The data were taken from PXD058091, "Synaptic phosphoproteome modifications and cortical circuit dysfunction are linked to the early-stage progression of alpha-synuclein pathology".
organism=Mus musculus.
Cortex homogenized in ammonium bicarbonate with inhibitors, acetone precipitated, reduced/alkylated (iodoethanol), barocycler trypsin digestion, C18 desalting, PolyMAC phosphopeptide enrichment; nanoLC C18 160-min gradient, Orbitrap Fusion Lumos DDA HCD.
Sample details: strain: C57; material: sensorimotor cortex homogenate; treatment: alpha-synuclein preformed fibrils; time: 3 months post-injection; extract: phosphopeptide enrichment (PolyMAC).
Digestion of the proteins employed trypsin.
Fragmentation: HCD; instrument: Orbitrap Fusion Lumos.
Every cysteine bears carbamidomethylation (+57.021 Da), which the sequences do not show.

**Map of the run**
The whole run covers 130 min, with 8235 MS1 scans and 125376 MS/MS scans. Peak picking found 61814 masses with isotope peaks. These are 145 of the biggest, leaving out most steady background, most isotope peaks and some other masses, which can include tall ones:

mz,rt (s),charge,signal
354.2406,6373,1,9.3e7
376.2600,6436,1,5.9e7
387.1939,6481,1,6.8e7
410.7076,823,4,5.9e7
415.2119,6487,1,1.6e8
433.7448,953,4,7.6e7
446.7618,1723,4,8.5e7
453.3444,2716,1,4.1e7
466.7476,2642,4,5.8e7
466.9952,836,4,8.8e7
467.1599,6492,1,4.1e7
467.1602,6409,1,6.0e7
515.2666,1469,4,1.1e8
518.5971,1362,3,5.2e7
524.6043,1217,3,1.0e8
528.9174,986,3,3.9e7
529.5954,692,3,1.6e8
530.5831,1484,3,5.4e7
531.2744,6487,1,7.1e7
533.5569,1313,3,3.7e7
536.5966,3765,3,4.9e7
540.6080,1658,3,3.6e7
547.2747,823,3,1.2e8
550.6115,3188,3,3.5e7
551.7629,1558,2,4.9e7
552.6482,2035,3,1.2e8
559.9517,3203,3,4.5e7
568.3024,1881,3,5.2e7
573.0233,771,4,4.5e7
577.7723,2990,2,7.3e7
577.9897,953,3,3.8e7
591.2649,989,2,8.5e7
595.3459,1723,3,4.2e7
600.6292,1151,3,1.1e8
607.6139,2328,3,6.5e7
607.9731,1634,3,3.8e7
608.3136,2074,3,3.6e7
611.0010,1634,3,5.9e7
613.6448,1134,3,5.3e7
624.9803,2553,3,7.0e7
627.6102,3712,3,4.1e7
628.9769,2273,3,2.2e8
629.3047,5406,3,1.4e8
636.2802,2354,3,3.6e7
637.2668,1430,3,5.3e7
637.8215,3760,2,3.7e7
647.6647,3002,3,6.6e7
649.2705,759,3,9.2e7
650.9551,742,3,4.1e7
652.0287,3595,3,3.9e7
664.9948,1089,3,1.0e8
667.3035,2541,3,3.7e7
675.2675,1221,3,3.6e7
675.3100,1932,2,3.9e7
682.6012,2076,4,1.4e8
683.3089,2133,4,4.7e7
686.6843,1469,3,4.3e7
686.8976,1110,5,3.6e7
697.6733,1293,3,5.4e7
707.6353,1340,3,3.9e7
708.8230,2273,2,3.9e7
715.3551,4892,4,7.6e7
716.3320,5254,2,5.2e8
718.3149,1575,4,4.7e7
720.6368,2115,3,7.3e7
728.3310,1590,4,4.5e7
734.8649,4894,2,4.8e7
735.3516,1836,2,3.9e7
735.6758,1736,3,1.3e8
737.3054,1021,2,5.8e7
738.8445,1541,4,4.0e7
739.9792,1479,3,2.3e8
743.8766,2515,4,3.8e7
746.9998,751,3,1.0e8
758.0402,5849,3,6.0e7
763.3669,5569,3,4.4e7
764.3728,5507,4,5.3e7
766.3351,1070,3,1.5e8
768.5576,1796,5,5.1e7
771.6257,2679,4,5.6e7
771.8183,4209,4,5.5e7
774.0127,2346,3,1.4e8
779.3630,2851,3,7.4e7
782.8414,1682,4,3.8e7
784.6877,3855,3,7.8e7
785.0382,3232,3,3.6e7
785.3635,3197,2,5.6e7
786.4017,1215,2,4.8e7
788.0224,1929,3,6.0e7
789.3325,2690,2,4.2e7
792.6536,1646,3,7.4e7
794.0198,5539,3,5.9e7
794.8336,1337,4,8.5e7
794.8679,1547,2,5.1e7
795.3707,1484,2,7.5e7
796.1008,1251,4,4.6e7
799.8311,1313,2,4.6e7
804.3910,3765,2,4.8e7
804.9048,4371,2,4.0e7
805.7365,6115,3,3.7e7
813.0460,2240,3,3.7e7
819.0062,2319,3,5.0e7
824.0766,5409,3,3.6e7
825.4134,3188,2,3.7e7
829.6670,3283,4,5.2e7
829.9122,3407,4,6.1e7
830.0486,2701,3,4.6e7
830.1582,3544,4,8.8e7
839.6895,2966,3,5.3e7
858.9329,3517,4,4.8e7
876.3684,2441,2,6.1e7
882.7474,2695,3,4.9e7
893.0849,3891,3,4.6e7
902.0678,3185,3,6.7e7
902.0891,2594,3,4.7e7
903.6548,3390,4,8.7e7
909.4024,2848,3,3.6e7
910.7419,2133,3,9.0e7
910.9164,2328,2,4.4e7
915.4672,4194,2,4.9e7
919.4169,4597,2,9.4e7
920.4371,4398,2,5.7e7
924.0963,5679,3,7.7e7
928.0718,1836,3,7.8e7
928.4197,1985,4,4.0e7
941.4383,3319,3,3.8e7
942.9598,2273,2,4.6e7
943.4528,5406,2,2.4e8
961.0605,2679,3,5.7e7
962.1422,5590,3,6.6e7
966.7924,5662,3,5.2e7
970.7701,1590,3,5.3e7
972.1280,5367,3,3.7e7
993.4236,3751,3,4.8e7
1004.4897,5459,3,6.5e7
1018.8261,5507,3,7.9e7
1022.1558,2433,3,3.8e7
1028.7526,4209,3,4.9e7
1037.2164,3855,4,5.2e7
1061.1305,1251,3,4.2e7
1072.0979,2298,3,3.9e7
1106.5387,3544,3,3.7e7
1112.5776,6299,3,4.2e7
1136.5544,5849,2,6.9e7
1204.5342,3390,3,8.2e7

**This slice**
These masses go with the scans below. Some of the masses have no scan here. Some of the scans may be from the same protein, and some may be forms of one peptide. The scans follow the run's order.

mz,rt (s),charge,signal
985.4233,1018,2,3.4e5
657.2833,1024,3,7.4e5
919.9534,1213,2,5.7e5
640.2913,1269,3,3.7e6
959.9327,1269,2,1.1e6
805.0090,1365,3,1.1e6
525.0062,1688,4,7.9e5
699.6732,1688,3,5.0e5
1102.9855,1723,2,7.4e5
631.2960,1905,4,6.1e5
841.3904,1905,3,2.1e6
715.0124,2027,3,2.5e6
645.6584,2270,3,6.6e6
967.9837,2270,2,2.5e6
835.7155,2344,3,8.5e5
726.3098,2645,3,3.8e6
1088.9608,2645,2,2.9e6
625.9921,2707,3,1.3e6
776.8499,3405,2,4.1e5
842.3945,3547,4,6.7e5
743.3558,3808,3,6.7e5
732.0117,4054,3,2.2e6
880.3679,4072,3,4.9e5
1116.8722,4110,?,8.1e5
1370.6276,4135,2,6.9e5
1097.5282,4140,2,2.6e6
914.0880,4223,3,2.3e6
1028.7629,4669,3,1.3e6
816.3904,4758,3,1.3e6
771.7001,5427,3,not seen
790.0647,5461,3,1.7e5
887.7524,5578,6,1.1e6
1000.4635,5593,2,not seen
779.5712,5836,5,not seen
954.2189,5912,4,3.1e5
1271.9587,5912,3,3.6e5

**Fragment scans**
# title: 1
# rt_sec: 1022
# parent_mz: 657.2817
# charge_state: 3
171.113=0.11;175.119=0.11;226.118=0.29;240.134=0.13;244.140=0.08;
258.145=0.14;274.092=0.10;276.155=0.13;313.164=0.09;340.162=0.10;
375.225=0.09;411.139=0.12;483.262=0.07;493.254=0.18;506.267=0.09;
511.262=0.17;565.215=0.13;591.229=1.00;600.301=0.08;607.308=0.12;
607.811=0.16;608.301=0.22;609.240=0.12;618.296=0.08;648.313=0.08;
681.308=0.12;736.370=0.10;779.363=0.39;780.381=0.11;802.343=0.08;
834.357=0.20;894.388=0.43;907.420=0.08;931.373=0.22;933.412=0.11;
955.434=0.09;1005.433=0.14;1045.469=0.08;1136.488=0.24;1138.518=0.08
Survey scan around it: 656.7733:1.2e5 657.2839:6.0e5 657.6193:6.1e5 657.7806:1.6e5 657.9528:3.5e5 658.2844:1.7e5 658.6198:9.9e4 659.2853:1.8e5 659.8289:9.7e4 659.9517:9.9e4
Call: SRS(ph)PTPQNQDGDTMVEK (high)
Fragment assignments: [(276.155, "y2"), (375.225, "y3"), (506.267, "y4"), (607.308, "y5"), (779.363, "y7"), (894.388, "y8"), (1136.488, "y10"), (681.308, "y12++"), (244.140, "b2"), (411.139, "b3"), (609.240, "b5"), (834.357, "b7"), (258.145, "y2-H2O"), (1005.433, "y9-NH3"), (313.164, "b3-H3PO4"), (511.262, "b5-H3PO4"), (591.229, "b5-H2O"), (736.370, "b7-H3PO4"), (931.373, "b8-NH3"), (226.118, "int PQ"), (340.162, "int PQN")]

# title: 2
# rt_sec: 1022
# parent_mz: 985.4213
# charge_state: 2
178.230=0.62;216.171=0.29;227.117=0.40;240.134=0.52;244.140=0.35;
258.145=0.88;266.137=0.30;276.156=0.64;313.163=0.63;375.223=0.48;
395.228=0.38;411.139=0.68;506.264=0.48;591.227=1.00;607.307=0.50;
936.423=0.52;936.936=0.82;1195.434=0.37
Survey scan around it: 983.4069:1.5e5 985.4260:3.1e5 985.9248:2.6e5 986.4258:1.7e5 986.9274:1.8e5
The same neutral mass as scan 1, in a different charge state and at about the same time. Recurring here: scan 1's b2, b3, y2, y3, y4 and y5.
Call: SRS(ph)PTPQNQDGDTMVEK (high)
Fragment assignments: [(276.156, "y2"), (375.223, "y3"), (506.264, "y4"), (607.307, "y5"), (244.140, "b2"), (411.139, "b3"), (258.145, "y2-H2O"), (227.117, "b2-NH3"), (313.163, "b3-H3PO4"), (591.227, "b5-H2O"), (936.423, "precursor-H3PO4++")]

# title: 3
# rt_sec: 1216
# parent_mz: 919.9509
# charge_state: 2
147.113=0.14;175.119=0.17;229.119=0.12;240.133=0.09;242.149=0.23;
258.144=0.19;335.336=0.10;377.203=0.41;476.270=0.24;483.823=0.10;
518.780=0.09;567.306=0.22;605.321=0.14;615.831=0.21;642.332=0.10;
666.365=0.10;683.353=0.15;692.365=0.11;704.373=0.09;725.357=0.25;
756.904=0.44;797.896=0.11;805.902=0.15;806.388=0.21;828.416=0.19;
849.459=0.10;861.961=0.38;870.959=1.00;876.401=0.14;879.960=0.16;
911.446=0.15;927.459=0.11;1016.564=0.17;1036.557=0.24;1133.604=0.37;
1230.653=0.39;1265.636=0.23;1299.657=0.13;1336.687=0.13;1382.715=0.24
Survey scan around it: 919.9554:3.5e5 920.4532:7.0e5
Call: LDSPSRS(ph)PSKVEVTEK (moderate); LDSPS(ph)RSPSKVEVTEK (very low)
Too few site-determining ions to place the modification firmly.
Fragment assignments under the best match: [(147.113, "y1"), (377.203, "y3"), (476.270, "y4"), (605.321, "y5"), (704.373, "y6"), (1016.564, "y9"), (805.902, "y14++"), (229.119, "b2"), (258.144, "y2-H2O"), (756.904, "y14-H3PO4++"), (725.357, "b7-H3PO4"), (1265.636, "b12-H3PO4"), (797.896, "b15-H3PO4++"), (870.959, "precursor-H3PO4++"), (911.446, "precursor-NH3++")]

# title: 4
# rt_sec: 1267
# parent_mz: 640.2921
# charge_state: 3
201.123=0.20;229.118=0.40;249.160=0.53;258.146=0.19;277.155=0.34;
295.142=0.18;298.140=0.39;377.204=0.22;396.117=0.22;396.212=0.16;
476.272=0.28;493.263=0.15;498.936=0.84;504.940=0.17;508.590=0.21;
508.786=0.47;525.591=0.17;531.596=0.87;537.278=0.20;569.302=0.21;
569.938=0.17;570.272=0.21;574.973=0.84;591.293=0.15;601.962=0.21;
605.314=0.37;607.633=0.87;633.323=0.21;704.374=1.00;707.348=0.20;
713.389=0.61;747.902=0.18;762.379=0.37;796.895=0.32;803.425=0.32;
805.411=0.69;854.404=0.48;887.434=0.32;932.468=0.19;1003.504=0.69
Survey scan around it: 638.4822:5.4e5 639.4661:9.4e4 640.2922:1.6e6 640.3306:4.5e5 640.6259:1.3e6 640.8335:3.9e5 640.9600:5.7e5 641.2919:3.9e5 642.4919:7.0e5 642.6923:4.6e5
Call: LDS(ph)PSRS(ph)PSKVEVTEK (moderate); LDS(ph)PS(ph)RSPSKVEVTEK (very low); LDS(ph)PSRSPS(ph)KVEVTEK (very low)
Too few site-determining ions to place the modification firmly.
Fragment assignments under the best match: [(377.204, "y3"), (476.272, "y4"), (605.314, "y5"), (508.786, "y9++"), (762.379, "y13++"), (508.590, "y13+++"), (229.118, "b2"), (396.117, "b3"), (258.146, "y2-H2O"), (713.389, "y13-H3PO4++"), (796.895, "y14-H3PO4++"), (854.404, "y15-H3PO4++"), (298.140, "b3-H3PO4"), (201.123, "a2"), (607.633, "precursor-H3PO4+++")]
Further peaks fit a co-eluting peptide: YLAEVAAGDDKK, 2+, precursor 640.33. Ions: b2 277.155, y6 633.323, y8 803.425, y9 932.468, y10 1003.504

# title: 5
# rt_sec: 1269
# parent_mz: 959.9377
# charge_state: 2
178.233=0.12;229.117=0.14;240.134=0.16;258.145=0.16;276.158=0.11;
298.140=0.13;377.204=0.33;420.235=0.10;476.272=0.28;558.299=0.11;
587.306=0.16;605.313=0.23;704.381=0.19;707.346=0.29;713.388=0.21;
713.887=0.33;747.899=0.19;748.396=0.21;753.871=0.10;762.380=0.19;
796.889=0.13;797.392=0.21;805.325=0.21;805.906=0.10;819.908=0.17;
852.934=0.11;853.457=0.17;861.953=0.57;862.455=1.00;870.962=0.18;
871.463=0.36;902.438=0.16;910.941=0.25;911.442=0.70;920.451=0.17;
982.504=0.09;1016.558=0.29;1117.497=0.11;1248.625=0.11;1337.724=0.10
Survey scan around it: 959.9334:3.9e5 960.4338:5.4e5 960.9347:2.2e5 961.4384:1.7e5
Call: LDS(ph)PSRS(ph)PSKVEVTEK (high); LDS(ph)PS(ph)RSPSKVEVTEK (very low)
Too few site-determining ions to place the modification firmly.
Fragment assignments under the best match: [(276.158, "y2"), (377.204, "y3"), (476.272, "y4"), (605.313, "y5"), (704.381, "y6"), (1016.558, "y9"), (762.380, "y13++"), (229.117, "b2"), (258.145, "y2-H2O"), (587.306, "y5-H2O"), (713.388, "y13-H3PO4++"), (753.871, "y13-NH3++"), (796.889, "y14-H3PO4++"), (298.140, "b3-H3PO4"), (805.325, "b7-H3PO4"), (1117.497, "b10-H3PO4"), (910.941, "precursor-H3PO4++"), (713.887, "y13-H3PO4++ 13C"), (797.392, "y14-H3PO4++ 13C")]

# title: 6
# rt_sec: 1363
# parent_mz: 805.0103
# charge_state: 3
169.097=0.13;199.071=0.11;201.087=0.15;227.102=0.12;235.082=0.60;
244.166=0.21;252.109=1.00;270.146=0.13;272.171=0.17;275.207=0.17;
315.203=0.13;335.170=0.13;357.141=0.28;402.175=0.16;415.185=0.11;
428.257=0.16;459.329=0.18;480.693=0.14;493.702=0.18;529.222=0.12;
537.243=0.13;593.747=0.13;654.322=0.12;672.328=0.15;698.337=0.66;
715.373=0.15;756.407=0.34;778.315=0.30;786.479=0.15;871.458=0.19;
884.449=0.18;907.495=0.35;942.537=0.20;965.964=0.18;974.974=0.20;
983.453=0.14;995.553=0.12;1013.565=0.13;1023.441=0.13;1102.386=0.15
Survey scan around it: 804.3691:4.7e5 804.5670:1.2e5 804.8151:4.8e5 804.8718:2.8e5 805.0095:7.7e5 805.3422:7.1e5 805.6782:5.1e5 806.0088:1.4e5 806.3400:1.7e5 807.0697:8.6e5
Call: NHPGSDTS(ph)PEAEASS(ph)GGGGVALKK (low); NHPGS(ph)DTSPEAEASS(ph)GGGGVALKK (very low); NHPGSDTS(ph)PEAEAS(ph)SGGGGVALKK (very low); NHPGSDT(ph)SPEAEASS(ph)GGGGVALKK (very low)
Too few site-determining ions to place the modification firmly.
Fragment assignments under the best match: [(275.207, "y2"), (459.329, "y4"), (786.479, "y9"), (252.109, "b2"), (1102.386, "b10"), (428.257, "y10-H3PO4++"), (942.537, "y11-H3PO4"), (1013.565, "y12-H3PO4"), (235.082, "b2-NH3"), (778.315, "b8-H3PO4"), (357.141, "int PGSD")]

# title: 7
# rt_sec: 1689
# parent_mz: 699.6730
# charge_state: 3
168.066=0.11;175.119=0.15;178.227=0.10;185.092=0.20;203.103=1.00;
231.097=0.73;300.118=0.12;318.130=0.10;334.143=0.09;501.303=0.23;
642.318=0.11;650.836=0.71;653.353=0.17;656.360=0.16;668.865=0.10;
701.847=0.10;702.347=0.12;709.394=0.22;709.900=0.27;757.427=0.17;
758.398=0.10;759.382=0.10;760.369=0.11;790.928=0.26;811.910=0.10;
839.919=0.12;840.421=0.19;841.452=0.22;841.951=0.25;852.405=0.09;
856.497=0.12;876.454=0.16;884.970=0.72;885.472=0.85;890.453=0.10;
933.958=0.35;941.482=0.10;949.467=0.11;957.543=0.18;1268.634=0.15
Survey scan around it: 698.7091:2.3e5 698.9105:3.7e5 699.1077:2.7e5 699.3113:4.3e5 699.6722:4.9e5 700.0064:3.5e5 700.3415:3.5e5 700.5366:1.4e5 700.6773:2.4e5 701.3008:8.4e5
Call: TESTYLAEIHRQS(ph)PKEK (high)
Fragment assignments: [(501.303, "y4"), (701.847, "y11++"), (758.398, "y12++"), (839.919, "y13++"), (890.453, "y14++"), (933.958, "y15++"), (231.097, "b2"), (318.130, "b3"), (709.394, "y12-H3PO4++"), (790.928, "y13-H3PO4++"), (841.452, "y14-H3PO4++"), (884.970, "y15-H3PO4++"), (300.118, "b3-H2O"), (642.318, "b11-H2O++"), (203.103, "a2"), (702.347, "y11++ 13C"), (709.900, "y12-H3PO4++ 13C"), (840.421, "y13++ 13C"), (841.951, "y14-H3PO4++ 13C"), (885.472, "y15-H3PO4++ 13C")]

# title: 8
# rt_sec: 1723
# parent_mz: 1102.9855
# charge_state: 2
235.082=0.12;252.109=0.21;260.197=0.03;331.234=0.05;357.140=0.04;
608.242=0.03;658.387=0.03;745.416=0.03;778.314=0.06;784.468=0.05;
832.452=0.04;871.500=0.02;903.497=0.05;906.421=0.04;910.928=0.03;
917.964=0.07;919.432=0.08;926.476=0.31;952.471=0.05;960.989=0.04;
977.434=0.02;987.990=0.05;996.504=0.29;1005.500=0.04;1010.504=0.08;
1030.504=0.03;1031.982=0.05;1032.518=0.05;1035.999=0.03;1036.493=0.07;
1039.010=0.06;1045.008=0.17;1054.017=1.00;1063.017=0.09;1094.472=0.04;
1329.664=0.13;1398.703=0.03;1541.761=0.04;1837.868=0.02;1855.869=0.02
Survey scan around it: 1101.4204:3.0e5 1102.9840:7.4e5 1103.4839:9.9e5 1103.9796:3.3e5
Call: NHPGSDTS(ph)PEAEASSGGGGVALK (high); NHPGSDT(ph)SPEAEASSGGGGVALK (very low)
Too few site-determining ions to place the modification firmly.
Fragment assignments under the best match: [(260.197, "y2"), (331.234, "y3"), (658.387, "y8"), (745.416, "y9"), (832.452, "y10"), (903.497, "y11"), (1329.664, "y15"), (977.434, "y21++"), (252.109, "b2"), (608.242, "b6"), (1855.869, "y21-H3PO4"), (235.082, "b2-NH3"), (778.314, "b8-H3PO4"), (1094.472, "precursor-NH3++"), (357.140, "int PGSD")]

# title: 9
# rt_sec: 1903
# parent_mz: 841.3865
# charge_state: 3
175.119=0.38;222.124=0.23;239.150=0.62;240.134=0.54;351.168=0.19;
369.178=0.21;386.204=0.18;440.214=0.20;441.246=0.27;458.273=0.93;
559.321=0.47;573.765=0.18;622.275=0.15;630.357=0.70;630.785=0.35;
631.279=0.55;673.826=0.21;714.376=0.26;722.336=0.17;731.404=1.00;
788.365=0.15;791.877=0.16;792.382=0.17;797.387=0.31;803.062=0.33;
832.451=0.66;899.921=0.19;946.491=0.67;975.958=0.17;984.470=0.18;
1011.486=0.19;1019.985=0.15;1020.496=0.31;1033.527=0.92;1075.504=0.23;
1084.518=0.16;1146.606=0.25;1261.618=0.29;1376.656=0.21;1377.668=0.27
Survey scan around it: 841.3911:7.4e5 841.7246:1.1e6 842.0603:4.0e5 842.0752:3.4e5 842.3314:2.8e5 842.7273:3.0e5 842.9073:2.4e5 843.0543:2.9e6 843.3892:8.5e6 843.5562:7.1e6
Call: QKEAGLSQS(ph)HDDLSNTTATPSVR (high)
Fragment assignments: [(175.119, "y1"), (458.273, "y4"), (559.321, "y5"), (630.357, "y6"), (731.404, "y7"), (832.451, "y8"), (946.491, "y9"), (1033.527, "y10"), (1146.606, "y11"), (1376.656, "y13"), (386.204, "b3"), (714.376, "b7"), (441.246, "y4-NH3"), (791.877, "y15-H3PO4++"), (984.470, "y19-H3PO4++"), (1019.985, "y20-H3PO4++"), (1084.518, "y21-H3PO4++"), (239.150, "b2-H2O"), (240.134, "b2-NH3"), (369.178, "b3-NH3"), (440.214, "b4-NH3"), (792.382, "y15-H3PO4++ 13C"), (1377.668, "y13 13C")]

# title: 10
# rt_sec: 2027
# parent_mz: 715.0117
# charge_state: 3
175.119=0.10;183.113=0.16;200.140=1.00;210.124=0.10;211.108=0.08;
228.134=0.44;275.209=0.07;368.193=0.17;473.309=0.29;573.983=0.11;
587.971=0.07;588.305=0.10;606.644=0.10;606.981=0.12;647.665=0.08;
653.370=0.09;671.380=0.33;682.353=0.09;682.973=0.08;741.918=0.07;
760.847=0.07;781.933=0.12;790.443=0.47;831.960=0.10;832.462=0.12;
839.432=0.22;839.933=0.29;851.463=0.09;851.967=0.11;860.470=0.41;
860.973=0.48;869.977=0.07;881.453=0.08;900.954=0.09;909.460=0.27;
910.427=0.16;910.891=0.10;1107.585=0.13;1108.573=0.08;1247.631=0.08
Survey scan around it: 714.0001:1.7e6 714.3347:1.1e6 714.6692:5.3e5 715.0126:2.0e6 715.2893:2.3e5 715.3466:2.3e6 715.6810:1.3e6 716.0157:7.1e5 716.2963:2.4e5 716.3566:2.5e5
Call: NLGT(ph)PTSSTPRPSIT(ph)PTKK (low); NLGT(ph)PTSSTPRPS(ph)ITPTKK (very low); NLGT(ph)PTS(ph)STPRPSITPTKK (very low); NLGT(ph)PTSST(ph)PRPSITPTKK (very low)
Too few site-determining ions to place the modification firmly.
Fragment assignments under the best match: [(275.209, "y2"), (473.309, "y4"), (1107.585, "y9"), (839.432, "y15++"), (228.134, "b2"), (741.918, "y14-H3PO4++"), (790.443, "y15-H3PO4++"), (909.460, "y17-H3PO4++"), (210.124, "b2-H2O"), (211.108, "b2-NH3"), (368.193, "b4-H3PO4"), (200.140, "a2"), (682.353, "precursor-H3PO4+++"), (839.933, "y15++ 13C")]

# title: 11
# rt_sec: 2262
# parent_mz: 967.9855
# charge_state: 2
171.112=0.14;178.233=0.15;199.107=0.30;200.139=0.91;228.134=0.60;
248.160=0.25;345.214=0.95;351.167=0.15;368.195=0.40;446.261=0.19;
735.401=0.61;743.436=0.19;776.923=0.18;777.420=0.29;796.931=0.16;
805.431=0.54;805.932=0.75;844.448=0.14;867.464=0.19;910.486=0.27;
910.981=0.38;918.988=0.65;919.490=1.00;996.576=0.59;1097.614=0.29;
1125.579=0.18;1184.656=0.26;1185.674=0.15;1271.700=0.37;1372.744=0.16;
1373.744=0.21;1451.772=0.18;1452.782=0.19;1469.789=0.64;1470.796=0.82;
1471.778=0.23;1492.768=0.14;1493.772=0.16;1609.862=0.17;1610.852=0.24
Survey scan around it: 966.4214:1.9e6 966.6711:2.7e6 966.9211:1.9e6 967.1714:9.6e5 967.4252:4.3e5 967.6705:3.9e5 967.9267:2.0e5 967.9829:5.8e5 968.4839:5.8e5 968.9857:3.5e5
Call: NLGT(ph)PTSSTPRPSITPTK (very high)
Fragment assignments: [(248.160, "y2"), (345.214, "y3"), (446.261, "y4"), (743.436, "y7"), (996.576, "y9"), (1097.614, "y10"), (1184.656, "y11"), (1271.700, "y12"), (1372.744, "y13"), (1469.789, "y14"), (735.401, "y14++"), (228.134, "b2"), (1451.772, "y14-H2O"), (1452.782, "y14-NH3"), (776.923, "y15-H3PO4++"), (1609.862, "y16-H3PO4"), (805.431, "y16-H3PO4++"), (368.195, "b4-H3PO4"), (1492.768, "b15-H3PO4"), (200.139, "a2"), (918.988, "precursor-H3PO4++"), (171.112, "int LG"), (199.107, "int PT"), (777.420, "y15-H3PO4++ 13C"), (805.932, "y16-H3PO4++ 13C"), (919.490, "precursor-H3PO4++ 13C"), (1373.744, "y13 13C"), (1470.796, "y14 13C"), (1493.772, "b15-H3PO4 13C"), (1610.852, "y16-H3PO4 13C")]

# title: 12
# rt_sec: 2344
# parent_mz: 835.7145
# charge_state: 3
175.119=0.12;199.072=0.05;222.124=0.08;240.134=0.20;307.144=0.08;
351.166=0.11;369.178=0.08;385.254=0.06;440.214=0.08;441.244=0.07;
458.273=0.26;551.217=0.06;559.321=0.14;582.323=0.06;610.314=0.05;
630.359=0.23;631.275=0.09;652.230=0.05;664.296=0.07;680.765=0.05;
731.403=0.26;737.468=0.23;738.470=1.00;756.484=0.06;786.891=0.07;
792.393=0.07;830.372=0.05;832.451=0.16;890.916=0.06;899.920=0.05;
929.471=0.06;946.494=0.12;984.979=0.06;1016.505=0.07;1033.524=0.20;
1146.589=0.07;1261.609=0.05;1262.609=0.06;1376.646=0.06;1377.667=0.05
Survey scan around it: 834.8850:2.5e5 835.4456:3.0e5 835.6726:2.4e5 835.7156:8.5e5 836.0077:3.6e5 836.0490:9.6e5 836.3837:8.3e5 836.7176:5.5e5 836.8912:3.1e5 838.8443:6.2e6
Against scan 9, this peptide measures about 17.02 Da lighter. Recurring here: that scan's y4, y5, y6, y7, y8, y9, y10 and y13. Moved by the same mass: that scan's b3 to 369.178.
Call: (pyro)-QKEAGLSQS(ph)HDDLSNTTATPSVR (low); (pyro)-QKEAGLS(ph)QSHDDLSNTTATPSVR (low)
Too few site-determining ions to place the modification firmly.
Fragment assignments under the best match: [(175.119, "y1"), (458.273, "y4"), (559.321, "y5"), (630.359, "y6"), (731.403, "y7"), (832.451, "y8"), (946.494, "y9"), (1033.524, "y10"), (1376.646, "y13"), (240.134, "b2"), (369.178, "b3"), (440.214, "b4"), (610.314, "b6"), (441.244, "y4-NH3"), (929.471, "y9-NH3"), (1016.505, "y10-NH3"), (222.124, "b2-H2O"), (351.166, "b3-H2O"), (631.275, "b12-H3PO4++"), (582.323, "a6")]

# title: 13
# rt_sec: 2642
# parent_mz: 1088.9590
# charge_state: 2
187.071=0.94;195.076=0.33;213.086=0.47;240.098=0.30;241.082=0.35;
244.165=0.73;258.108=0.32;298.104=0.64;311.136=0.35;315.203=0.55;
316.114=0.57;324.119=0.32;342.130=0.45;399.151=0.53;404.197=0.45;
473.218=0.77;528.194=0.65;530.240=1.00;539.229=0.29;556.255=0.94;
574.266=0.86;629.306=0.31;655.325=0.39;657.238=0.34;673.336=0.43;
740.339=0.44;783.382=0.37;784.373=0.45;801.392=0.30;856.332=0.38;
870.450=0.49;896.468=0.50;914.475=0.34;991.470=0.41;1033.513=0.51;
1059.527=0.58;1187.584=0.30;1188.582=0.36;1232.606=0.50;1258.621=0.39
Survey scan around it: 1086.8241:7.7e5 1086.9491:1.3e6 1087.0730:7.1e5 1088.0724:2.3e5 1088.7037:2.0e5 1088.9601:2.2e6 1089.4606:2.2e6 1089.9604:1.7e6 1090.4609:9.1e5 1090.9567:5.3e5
Call: ETEGEEQAQYLQVTS(ph)CPK (high)
Fragment assignments: [(244.165, "y2"), (404.197, "y3"), (473.218, "y4-H3PO4"), (574.266, "y5-H3PO4"), (673.336, "y6-H3PO4"), (801.392, "y7-H3PO4"), (914.475, "y8-H3PO4"), (213.086, "b2-H2O"), (342.130, "b3-H2O"), (399.151, "b4-H2O"), (528.194, "b5-H2O"), (657.238, "b6-H2O"), (856.332, "b8-H2O"), (298.104, "int EGE-H2O"), (316.114, "int EGE")]

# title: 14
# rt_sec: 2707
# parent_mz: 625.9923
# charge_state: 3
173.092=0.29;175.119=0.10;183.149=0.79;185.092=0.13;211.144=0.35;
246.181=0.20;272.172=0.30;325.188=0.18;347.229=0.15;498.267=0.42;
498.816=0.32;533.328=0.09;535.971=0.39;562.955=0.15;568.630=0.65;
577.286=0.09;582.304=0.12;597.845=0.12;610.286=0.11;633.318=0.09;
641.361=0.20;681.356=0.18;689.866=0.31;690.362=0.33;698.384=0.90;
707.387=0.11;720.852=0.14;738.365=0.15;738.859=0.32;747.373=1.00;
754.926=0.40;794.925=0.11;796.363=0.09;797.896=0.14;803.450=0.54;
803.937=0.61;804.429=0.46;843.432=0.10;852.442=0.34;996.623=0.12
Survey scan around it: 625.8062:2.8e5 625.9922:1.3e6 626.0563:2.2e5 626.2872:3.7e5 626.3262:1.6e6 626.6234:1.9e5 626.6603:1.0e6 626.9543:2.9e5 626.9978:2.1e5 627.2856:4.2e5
Call: ATPLNSES(ph)PVRTPVTVK (very high)
Fragment assignments: [(246.181, "y2"), (347.229, "y3"), (996.623, "y9"), (498.816, "y9++"), (747.373, "y13++"), (852.442, "y15++"), (568.630, "y15+++"), (173.092, "b2"), (533.328, "y10-H3PO4++"), (597.845, "y11-H3PO4++"), (641.361, "y12-H3PO4++"), (681.356, "y12-H2O++"), (698.384, "y13-H3PO4++"), (738.365, "y13-H2O++"), (738.859, "y13-NH3++"), (754.926, "y14-H3PO4++"), (803.450, "y15-H3PO4++"), (843.432, "y15-H2O++"), (183.149, "int PL-CO"), (211.144, "int PL"), (325.188, "int PLN")]

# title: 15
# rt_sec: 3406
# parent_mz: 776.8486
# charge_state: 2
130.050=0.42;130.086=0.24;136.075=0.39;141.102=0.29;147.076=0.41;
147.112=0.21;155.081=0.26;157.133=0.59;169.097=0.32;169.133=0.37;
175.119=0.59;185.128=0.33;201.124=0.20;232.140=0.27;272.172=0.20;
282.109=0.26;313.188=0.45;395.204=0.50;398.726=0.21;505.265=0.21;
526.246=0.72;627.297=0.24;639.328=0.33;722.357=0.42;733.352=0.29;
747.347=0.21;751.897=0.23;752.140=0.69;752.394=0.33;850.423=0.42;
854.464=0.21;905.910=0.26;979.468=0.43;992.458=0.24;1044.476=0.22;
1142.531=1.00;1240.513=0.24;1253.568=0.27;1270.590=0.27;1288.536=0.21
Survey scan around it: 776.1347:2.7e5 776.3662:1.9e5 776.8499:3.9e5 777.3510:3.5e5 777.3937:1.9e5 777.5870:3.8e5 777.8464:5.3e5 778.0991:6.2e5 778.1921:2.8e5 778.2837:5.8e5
Call: ALQYEQT(ph)LMYGR (very high)
Fragment assignments: [(175.119, "y1"), (232.140, "y2"), (395.204, "y3"), (526.246, "y4"), (639.328, "y5"), (1240.513, "y9"), (185.128, "b2"), (313.188, "b3"), (733.352, "b6"), (722.357, "y6-H3PO4"), (850.423, "y7-H3PO4"), (979.468, "y8-H3PO4"), (1142.531, "y9-H3PO4"), (1270.590, "y10-H3PO4"), (157.133, "a2"), (136.075, "Y immonium")]

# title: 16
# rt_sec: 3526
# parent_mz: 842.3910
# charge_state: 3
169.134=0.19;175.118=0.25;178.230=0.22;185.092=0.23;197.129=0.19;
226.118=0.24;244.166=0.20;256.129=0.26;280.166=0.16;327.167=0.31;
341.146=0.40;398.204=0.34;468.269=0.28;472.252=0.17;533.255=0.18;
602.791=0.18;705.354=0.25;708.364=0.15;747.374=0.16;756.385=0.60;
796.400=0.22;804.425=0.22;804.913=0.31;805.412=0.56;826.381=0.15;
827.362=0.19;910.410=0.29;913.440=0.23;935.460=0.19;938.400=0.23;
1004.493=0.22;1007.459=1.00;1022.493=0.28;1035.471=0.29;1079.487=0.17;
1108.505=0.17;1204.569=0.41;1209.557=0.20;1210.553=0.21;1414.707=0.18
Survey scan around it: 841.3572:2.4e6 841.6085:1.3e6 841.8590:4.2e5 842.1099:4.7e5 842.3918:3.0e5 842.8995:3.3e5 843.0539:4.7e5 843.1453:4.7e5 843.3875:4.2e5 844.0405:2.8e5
Call: VPHLEEVMSPVTTPT(ph)DEDVGHR (high)
Fragment assignments: [(175.118, "y1"), (468.269, "y4"), (827.362, "y7"), (197.129, "b2"), (705.354, "b6"), (804.425, "b7"), (935.460, "b8"), (1022.493, "b9"), (910.410, "y8-H3PO4"), (1007.459, "y9-H3PO4"), (1108.505, "y10-H3PO4"), (1209.557, "y11-H3PO4"), (1004.493, "b9-H2O"), (169.134, "a2"), (1210.553, "y11-H3PO4 13C")]

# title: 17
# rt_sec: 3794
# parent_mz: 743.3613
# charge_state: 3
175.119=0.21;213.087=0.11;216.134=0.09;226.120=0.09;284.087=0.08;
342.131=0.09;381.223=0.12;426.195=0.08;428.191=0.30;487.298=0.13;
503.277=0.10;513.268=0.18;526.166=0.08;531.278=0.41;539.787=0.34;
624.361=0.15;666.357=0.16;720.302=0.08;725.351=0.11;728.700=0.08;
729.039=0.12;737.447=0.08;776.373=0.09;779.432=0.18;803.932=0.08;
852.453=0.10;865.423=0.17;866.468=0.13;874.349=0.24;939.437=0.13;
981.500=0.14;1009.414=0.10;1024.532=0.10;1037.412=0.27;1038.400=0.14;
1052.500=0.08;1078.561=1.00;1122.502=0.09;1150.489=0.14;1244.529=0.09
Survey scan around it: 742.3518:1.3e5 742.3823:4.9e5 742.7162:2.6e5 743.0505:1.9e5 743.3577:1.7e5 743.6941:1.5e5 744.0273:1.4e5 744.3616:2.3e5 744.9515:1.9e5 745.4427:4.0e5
Call: DRSS(ph)PPPGYIPDELHQIAR (moderate); DRS(ph)SPPPGYIPDELHQIAR (very low)
Too few site-determining ions to place the modification firmly.
Fragment assignments under the best match: [(175.119, "y1"), (487.298, "y4"), (624.361, "y5"), (737.447, "y6"), (866.468, "y7"), (981.500, "y8"), (1078.561, "y9"), (539.787, "y9++"), (526.166, "b4"), (874.349, "b8"), (1037.412, "b9"), (1150.489, "b10"), (531.278, "y9-NH3++"), (428.191, "b4-H3PO4"), (776.373, "b8-H3PO4"), (939.437, "b9-H3PO4"), (1052.500, "b10-H3PO4"), (1009.414, "a9"), (1122.502, "a10"), (213.087, "int PD"), (342.131, "int PDE")]

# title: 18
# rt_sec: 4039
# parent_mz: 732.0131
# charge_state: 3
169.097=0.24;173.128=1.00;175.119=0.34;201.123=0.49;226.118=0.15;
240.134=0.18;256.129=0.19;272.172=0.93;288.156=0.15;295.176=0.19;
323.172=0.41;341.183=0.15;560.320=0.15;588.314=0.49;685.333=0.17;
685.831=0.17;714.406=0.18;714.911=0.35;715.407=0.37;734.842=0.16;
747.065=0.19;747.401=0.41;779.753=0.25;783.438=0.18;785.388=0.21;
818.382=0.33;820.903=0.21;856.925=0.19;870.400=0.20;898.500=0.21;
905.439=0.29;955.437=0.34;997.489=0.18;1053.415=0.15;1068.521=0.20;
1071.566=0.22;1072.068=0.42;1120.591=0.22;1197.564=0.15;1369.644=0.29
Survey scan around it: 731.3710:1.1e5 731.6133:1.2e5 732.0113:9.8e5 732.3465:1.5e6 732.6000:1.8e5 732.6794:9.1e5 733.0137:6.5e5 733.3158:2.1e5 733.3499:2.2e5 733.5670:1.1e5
Call: SLSPAATVTAELHYEQGS(ph)PR (very high)
Fragment assignments: [(175.119, "y1"), (272.172, "y2"), (1053.415, "y8"), (201.123, "b2"), (288.156, "b3"), (818.382, "y7-H3PO4"), (955.437, "y8-H3PO4"), (1068.521, "y9-H3PO4"), (1197.564, "y10-H3PO4"), (1369.644, "y12-H3PO4"), (685.333, "y12-H3PO4++"), (785.388, "y14-H3PO4++"), (820.903, "y15-H3PO4++"), (173.128, "a2"), (169.097, "int PA"), (240.134, "int PAA"), (256.129, "int SPA"), (341.183, "int PAAT"), (685.831, "y12-H3PO4++ 13C")]

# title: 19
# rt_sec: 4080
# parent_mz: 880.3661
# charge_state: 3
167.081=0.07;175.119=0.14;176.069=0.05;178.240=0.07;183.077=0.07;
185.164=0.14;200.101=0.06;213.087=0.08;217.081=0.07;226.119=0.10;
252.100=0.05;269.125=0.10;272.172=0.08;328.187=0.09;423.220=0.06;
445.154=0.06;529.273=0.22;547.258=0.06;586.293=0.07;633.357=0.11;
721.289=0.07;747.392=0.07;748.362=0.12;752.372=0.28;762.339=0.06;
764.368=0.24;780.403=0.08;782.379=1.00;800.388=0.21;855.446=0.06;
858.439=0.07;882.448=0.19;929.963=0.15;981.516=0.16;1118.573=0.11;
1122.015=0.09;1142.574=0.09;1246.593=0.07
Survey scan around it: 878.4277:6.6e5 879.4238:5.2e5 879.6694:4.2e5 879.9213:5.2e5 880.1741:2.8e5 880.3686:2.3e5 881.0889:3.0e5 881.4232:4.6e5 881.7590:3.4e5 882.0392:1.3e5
Call: AQS(ph)YPDNHQEFTDYDNPIFEK picked at isotope +1 (very low); AQSYPDNHQEFT(ph)DYDNPIFEK picked at isotope +1 (very low); AQSYPDNHQEFTDY(ph)DNPIFEK picked at isotope +1 (very low); AQSY(ph)PDNHQEFTDYDNPIFEK picked at isotope +1 (very low)
Too few site-determining ions to place the modification firmly.
Fragment assignments under the best match: [(423.220, "y3"), (633.357, "y5"), (747.392, "y6"), (200.101, "b2"), (183.077, "b2-NH3"), (269.125, "b3-H3PO4")]

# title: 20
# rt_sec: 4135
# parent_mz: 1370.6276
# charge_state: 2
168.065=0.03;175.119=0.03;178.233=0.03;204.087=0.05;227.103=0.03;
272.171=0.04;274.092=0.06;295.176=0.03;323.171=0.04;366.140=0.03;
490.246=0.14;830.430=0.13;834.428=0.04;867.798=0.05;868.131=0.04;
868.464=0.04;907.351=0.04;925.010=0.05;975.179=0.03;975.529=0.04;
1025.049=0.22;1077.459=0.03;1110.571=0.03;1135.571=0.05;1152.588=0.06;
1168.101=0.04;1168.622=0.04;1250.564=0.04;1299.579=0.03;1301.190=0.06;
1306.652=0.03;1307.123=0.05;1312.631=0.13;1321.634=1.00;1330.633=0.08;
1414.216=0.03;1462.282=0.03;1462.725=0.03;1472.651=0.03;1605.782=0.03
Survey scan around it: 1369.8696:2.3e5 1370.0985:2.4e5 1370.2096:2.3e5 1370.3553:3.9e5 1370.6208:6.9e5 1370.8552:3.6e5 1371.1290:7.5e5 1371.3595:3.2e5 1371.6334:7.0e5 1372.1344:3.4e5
Call: SSSCGDAELLGQATLPVGS(ph)PSRPMSR (high)
Fragment assignments: [(175.119, "y1"), (490.246, "y4"), (830.430, "y7"), (1250.564, "y11"), (907.351, "b9"), (1077.459, "b11"), (1152.588, "y11-H3PO4"), (868.464, "y17-H3PO4++"), (925.010, "y18-H3PO4++"), (1025.049, "y20-H3PO4++"), (1472.651, "b15-H2O"), (1321.634, "precursor-H3PO4++")]

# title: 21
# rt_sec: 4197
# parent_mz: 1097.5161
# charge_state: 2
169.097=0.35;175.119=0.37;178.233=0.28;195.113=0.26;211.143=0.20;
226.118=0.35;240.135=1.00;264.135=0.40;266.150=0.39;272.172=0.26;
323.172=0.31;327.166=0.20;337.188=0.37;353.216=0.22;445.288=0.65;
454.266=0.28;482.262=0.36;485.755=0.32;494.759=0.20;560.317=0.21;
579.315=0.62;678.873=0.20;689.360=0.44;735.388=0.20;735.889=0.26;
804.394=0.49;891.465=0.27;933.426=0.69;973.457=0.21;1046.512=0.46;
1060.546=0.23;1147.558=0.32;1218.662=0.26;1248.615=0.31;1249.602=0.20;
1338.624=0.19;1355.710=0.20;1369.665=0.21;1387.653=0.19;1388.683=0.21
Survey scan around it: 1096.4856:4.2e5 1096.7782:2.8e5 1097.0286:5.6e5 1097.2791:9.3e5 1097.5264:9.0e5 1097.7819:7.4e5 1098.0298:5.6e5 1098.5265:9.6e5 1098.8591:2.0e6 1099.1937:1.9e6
Call: S(ph)LSPAATVTAELHYEQGSPR (low)
Fragment assignments: [(175.119, "y1"), (272.172, "y2"), (973.457, "y8"), (1387.653, "y12"), (1369.665, "y12-H2O")]

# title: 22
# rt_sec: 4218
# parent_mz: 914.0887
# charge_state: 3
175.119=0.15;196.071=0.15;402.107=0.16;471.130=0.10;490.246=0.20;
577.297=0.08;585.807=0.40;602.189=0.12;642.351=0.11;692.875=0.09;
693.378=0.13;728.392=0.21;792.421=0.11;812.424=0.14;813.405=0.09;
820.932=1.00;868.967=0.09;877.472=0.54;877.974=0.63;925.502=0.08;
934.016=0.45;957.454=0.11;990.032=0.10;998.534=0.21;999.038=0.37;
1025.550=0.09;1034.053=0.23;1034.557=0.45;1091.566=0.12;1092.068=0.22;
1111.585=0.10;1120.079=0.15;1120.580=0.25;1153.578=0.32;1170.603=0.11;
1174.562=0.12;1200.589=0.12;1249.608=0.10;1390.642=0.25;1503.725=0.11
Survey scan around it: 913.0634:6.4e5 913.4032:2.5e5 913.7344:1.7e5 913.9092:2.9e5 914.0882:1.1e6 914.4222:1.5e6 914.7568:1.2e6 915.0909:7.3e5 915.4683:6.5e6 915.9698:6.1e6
Call: SS(ph)SCGDAELLGQATLPVGSPSRPMSR (low); SSS(ph)CGDAELLGQATLPVGSPSRPMSR (very low); S(ph)SSCGDAELLGQATLPVGSPSRPMSR (very low)
Too few site-determining ions to place the modification firmly.
Fragment assignments under the best match: [(175.119, "y1"), (490.246, "y4"), (1170.603, "y11"), (585.807, "y11++"), (642.351, "y12++"), (692.875, "y13++"), (728.392, "y14++"), (792.421, "y15++"), (820.932, "y16++"), (877.472, "y17++"), (934.016, "y18++"), (998.534, "y19++"), (1034.053, "y20++"), (1091.566, "y21++"), (1120.079, "y22++"), (812.424, "y7-H2O"), (813.405, "y7-NH3"), (957.454, "y9-NH3"), (1153.578, "y11-NH3"), (577.297, "y11-NH3++"), (868.967, "y17-NH3++"), (925.502, "y18-NH3++"), (990.032, "y19-NH3++"), (1025.550, "y20-NH3++"), (693.378, "y13++ 13C"), (877.974, "y17++ 13C"), (999.038, "y19++ 13C"), (1034.557, "y20++ 13C"), (1092.068, "y21++ 13C"), (1120.580, "y22++ 13C")]

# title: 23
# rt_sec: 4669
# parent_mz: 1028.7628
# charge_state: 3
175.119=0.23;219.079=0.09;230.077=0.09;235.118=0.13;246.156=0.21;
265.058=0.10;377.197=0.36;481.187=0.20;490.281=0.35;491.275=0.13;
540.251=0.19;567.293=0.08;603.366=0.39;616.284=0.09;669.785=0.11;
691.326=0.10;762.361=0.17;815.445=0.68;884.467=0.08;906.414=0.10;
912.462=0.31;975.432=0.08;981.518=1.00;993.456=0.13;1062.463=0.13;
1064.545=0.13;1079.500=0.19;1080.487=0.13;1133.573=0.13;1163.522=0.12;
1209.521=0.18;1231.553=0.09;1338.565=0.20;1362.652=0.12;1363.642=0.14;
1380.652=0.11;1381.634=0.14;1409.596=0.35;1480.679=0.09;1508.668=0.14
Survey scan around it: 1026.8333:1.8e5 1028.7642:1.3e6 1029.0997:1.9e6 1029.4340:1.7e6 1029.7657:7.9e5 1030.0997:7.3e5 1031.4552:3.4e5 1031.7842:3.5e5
Call: DMPHPLAGSSSEEAVGGDST(ph)PS(ph)PDLLMAR (low); DMPHPLAGSSSEEAVGGDS(ph)TPS(ph)PDLLMAR (low)
Too few site-determining ions to place the modification firmly.
Fragment assignments under the best match: [(175.119, "y1"), (246.156, "y2"), (377.197, "y3"), (490.281, "y4"), (603.366, "y5"), (815.445, "y7"), (1079.500, "y9"), (540.251, "y9++"), (481.187, "b4"), (691.326, "b6"), (762.361, "b7"), (906.414, "b9"), (993.456, "b10"), (1080.487, "b11"), (1209.521, "b12"), (1338.565, "b13"), (669.785, "b13++"), (1409.596, "b14"), (1508.668, "b15"), (884.467, "y8-H3PO4"), (981.518, "y9-H3PO4"), (975.432, "b10-H2O"), (1062.463, "b11-H2O"), (219.079, "a2"), (1480.679, "a15"), (230.077, "int GGD"), (235.118, "int PH"), (265.058, "int PS(ph)")]

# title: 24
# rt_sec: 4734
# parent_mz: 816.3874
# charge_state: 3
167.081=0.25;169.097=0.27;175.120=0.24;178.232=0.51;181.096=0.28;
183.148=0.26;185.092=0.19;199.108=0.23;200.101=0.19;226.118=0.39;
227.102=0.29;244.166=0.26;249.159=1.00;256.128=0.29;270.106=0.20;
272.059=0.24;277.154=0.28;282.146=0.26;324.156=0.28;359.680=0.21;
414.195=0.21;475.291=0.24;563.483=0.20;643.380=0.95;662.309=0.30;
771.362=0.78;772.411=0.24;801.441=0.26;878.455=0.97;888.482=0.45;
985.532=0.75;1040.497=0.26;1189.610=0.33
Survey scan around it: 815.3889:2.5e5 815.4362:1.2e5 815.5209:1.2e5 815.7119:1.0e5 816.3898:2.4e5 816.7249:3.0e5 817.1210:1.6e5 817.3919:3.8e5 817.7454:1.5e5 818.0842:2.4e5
Call: YLSFT(ph)PPEKDGFPSGTPALNTK (low); YLS(ph)FTPPEKDGFPSGTPALNTK (very low)
Too few site-determining ions to place the modification firmly.
Fragment assignments under the best match: [(475.291, "y4"), (643.380, "y6"), (801.441, "y8"), (888.482, "y9"), (985.532, "y10"), (1189.610, "y12"), (878.455, "y17++"), (277.154, "b2"), (249.159, "a2"), (167.081, "int PS-H2O"), (169.097, "int PA"), (181.096, "int TP-H2O"), (185.092, "int PS"), (199.108, "int TP"), (227.102, "int PE"), (256.128, "int GTP"), (324.156, "int PPE")]

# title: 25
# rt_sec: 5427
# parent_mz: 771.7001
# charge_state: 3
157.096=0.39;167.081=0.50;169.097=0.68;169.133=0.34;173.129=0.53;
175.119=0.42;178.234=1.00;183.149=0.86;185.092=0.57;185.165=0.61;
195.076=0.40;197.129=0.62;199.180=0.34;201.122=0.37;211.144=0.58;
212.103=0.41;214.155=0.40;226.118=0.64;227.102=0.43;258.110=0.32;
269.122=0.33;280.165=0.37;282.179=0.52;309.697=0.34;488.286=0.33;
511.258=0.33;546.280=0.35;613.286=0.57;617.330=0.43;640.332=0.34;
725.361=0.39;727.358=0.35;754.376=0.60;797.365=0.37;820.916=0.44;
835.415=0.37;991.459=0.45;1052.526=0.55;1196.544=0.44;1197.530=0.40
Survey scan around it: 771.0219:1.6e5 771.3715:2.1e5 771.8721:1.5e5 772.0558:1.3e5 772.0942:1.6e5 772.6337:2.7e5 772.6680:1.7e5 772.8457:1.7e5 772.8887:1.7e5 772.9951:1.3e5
Call: no confident match

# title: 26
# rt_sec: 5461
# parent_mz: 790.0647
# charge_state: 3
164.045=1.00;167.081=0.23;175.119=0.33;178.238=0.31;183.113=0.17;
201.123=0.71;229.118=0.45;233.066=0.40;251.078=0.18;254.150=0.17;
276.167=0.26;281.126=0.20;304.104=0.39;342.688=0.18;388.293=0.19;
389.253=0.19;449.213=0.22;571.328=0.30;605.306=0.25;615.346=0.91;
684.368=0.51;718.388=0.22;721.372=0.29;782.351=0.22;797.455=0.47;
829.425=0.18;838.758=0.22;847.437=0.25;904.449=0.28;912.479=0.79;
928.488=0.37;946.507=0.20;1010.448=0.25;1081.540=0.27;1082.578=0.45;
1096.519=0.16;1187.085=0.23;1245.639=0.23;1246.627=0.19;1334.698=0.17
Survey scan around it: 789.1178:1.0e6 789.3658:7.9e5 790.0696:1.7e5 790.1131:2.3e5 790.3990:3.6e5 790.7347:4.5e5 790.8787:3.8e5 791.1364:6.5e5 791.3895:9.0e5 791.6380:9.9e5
Call: EVLPDHVGVLEGIDLS(ph)PEITR (very high)
Fragment assignments: [(175.119, "y1"), (276.167, "y2"), (389.253, "y3"), (615.346, "y5"), (782.351, "y6"), (1010.448, "y8"), (229.118, "b2"), (847.437, "b8"), (946.507, "b9"), (1245.639, "b12"), (684.368, "y6-H3PO4"), (342.688, "y6-H3PO4++"), (797.455, "y7-H3PO4"), (912.479, "y8-H3PO4"), (1082.578, "y10-H3PO4"), (829.425, "b8-H2O"), (928.488, "b9-H2O"), (201.123, "a2"), (449.213, "int PDHV"), (605.306, "int PDHVGV")]

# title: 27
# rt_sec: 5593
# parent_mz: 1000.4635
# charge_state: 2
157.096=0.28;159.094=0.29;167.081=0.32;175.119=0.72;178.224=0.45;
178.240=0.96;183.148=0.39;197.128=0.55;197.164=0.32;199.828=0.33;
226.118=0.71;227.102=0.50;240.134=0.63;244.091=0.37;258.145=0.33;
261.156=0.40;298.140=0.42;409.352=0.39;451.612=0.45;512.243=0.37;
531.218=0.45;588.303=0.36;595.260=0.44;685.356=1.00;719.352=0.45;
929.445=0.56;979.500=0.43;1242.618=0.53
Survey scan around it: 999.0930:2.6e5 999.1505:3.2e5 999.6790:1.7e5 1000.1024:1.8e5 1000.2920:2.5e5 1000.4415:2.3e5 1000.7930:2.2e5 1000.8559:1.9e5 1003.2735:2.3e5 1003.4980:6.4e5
Call: no confident match

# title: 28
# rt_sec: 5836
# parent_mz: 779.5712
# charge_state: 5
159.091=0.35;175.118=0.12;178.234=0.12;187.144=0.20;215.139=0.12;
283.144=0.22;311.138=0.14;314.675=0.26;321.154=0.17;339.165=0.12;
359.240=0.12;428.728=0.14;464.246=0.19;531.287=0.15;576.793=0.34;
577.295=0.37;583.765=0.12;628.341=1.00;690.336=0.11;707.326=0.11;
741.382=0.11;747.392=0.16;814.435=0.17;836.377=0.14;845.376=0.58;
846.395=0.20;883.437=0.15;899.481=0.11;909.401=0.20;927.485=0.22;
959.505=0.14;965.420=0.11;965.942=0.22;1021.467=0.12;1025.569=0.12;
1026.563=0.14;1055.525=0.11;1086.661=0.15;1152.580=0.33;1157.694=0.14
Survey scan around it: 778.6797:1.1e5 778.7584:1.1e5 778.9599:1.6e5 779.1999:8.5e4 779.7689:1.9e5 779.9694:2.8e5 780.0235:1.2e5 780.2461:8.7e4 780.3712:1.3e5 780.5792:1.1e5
Call: TLYEEAEEASDISQQVANLAIS(ph)PTTPGPSWPGDALR (very low); TLYEEAEEAS(ph)DISQQVANLAISPTTPGPSWPGDALR (very low); TLYEEAEEASDIS(ph)QQVANLAISPTTPGPSWPGDALR (very low); TLYEEAEEASDISQQVANLAISPTT(ph)PGPSWPGDALR (very low)
Too few site-determining ions to place the modification firmly.
Fragment assignments under the best match: [(175.118, "y1"), (359.240, "y3"), (531.287, "y5"), (628.341, "y6"), (314.675, "y6++"), (1055.525, "y10"), (1152.580, "y11"), (576.793, "y11++"), (215.139, "b2"), (707.326, "b6"), (836.377, "b7"), (965.420, "b8"), (883.437, "y8-H2O"), (187.144, "a2"), (339.165, "int PGPS"), (159.091, "W immonium"), (577.295, "y11++ 13C")]

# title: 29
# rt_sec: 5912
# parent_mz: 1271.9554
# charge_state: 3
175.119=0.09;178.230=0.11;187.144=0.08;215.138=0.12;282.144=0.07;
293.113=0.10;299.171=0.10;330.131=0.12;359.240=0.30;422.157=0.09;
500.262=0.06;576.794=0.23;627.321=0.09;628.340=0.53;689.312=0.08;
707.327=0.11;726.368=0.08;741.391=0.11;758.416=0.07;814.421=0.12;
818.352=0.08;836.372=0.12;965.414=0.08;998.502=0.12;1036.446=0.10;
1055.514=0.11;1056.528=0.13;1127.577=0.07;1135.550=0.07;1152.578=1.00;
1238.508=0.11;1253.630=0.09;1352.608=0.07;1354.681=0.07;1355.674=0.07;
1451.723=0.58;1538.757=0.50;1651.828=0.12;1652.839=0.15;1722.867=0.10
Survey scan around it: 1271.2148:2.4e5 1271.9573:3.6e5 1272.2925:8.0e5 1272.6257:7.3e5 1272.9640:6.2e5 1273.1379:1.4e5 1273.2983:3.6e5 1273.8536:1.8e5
Call: TLYEEAEEASDISQQVANLAISPTTPGPSWPGDALR (very high)
Fragment assignments: [(175.119, "y1"), (359.240, "y3"), (628.340, "y6"), (814.421, "y7"), (998.502, "y9"), (1055.514, "y10"), (1152.578, "y11"), (576.794, "y11++"), (1253.630, "y12"), (627.321, "y12++"), (1354.681, "y13"), (1451.723, "y14"), (726.368, "y14++"), (1538.757, "y15"), (1651.828, "y16"), (1722.867, "y17"), (215.138, "b2"), (707.327, "b6"), (836.372, "b7"), (965.414, "b8"), (1036.446, "b9"), (1238.508, "b11"), (1135.550, "y11-NH3"), (689.312, "b6-H2O"), (818.352, "b7-H2O"), (187.144, "a2"), (293.113, "int YE"), (299.171, "int QVA"), (330.131, "int EEA"), (422.157, "int YEE"), (1355.674, "y13 13C"), (1652.839, "y16 13C")]

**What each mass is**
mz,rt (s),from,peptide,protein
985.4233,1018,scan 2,SRS(ph)PTPQNQDGDTMVEK,Gramd1b
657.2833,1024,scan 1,SRS(ph)PTPQNQDGDTMVEK,Gramd1b
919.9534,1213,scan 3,LDSPSRS(ph)PSKVEVTEK (site uncertain),C2cd2l
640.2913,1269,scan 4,LDS(ph)PSRS(ph)PSKVEVTEK (site uncertain),C2cd2l
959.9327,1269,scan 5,LDS(ph)PSRS(ph)PSKVEVTEK (site uncertain),C2cd2l
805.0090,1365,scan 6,NHPGSDTS(ph)PEAEASS(ph)GGGGVALKK (site uncertain),Slc7a8
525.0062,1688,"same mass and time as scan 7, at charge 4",TESTYLAEIHRQS(ph)PKEK,Gramd1b
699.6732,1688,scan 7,TESTYLAEIHRQS(ph)PKEK,Gramd1b
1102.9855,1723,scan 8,NHPGSDTS(ph)PEAEASSGGGGVALK (site uncertain),Slc7a8
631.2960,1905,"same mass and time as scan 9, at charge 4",QKEAGLSQS(ph)HDDLSNTTATPSVR,C2cd2l
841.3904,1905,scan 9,QKEAGLSQS(ph)HDDLSNTTATPSVR,C2cd2l
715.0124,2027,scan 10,NLGT(ph)PTSSTPRPSIT(ph)PTKK (only a guess),"C2cd2l, if the peptide is right"
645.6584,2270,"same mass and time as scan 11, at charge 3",NLGT(ph)PTSSTPRPSITPTK,C2cd2l
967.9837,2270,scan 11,NLGT(ph)PTSSTPRPSITPTK,C2cd2l
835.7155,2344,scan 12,(pyro)-QKEAGLSQS(ph)HDDLSNTTATPSVR (site uncertain),C2cd2l
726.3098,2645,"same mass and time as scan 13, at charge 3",ETEGEEQAQYLQVTS(ph)CPK,Kcna2
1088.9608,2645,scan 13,ETEGEEQAQYLQVTS(ph)CPK,Kcna2
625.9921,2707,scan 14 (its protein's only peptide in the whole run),ATPLNSES(ph)PVRTPVTVK,C2cd2 (rests on one peptide)
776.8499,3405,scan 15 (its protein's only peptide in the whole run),ALQYEQT(ph)LMYGR,Clcn2 (rests on one peptide)
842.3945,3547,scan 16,VPHLEEVMSPVTTPT(ph)DEDVGHR,Gramd1b
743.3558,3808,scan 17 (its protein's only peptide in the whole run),DRSS(ph)PPPGYIPDELHQIAR (site uncertain),Map3k2 (rests on one peptide)
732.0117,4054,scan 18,SLSPAATVTAELHYEQGS(ph)PR,C2cd2l
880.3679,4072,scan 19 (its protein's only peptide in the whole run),AQS(ph)YPDNHQEFTDYDNPIFEK picked at isotope +1 (site uncertain),Map3k2 (rests on one peptide)
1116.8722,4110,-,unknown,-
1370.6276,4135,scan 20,SSSCGDAELLGQATLPVGS(ph)PSRPMSR,C2cd2l
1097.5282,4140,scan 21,S(ph)LSPAATVTAELHYEQGSPR (uncertain),"C2cd2l, if the peptide is right"
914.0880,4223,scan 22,SS(ph)SCGDAELLGQATLPVGSPSRPMSR (site uncertain),C2cd2l
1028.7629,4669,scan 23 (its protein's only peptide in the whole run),DMPHPLAGSSSEEAVGGDST(ph)PS(ph)PDLLMAR (site uncertain),Snx30 (rests on one peptide)
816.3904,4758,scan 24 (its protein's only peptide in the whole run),YLSFT(ph)PPEKDGFPSGTPALNTK (site uncertain),Pak2 (rests on one peptide)
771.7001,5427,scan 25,unknown,-
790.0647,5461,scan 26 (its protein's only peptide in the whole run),EVLPDHVGVLEGIDLS(ph)PEITR,Epm2aip1 (rests on one peptide)
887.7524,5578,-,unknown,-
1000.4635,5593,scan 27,unknown,-
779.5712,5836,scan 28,TLYEEAEEASDISQQVANLAIS(ph)PTTPGPSWPGDALR (site uncertain),Ncdn
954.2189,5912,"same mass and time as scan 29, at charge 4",TLYEEAEEASDISQQVANLAISPTTPGPSWPGDALR,Ncdn
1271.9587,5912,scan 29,TLYEEAEEASDISQQVANLAISPTTPGPSWPGDALR,Ncdn

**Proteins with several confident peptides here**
- Scans 1, 2, 7 and 16: 3 peptides of Protein Aster-B (Gramd1b, Q80TI0). These scans cover residues 28-44, 538-554 and 573-594 of its 738 residues.
- Scans 3, 4, 5, 9, 11, 12, 18, 20 and 22: 5 peptides of Phospholipid transfer protein C2CD2L (C2cd2l, Q80X80). These scans cover residues 356-381, 394-431, 462-477 and 654-676 of its 706 residues. Scans 10 and 21 may belong here too.
- Scans 6 and 8: 2 peptides of Large neutral amino acids transporter small subunit 2 (Slc7a8, Q9QXW9). These scans cover residues 14-37 of its 531 residues.
- Scans 17 and 19: 2 peptides of mitogen-activated protein kinase kinase kinase (Map3k2, G5E8L8). These scans cover residues 161-179 and 237-257 of its 619 residues.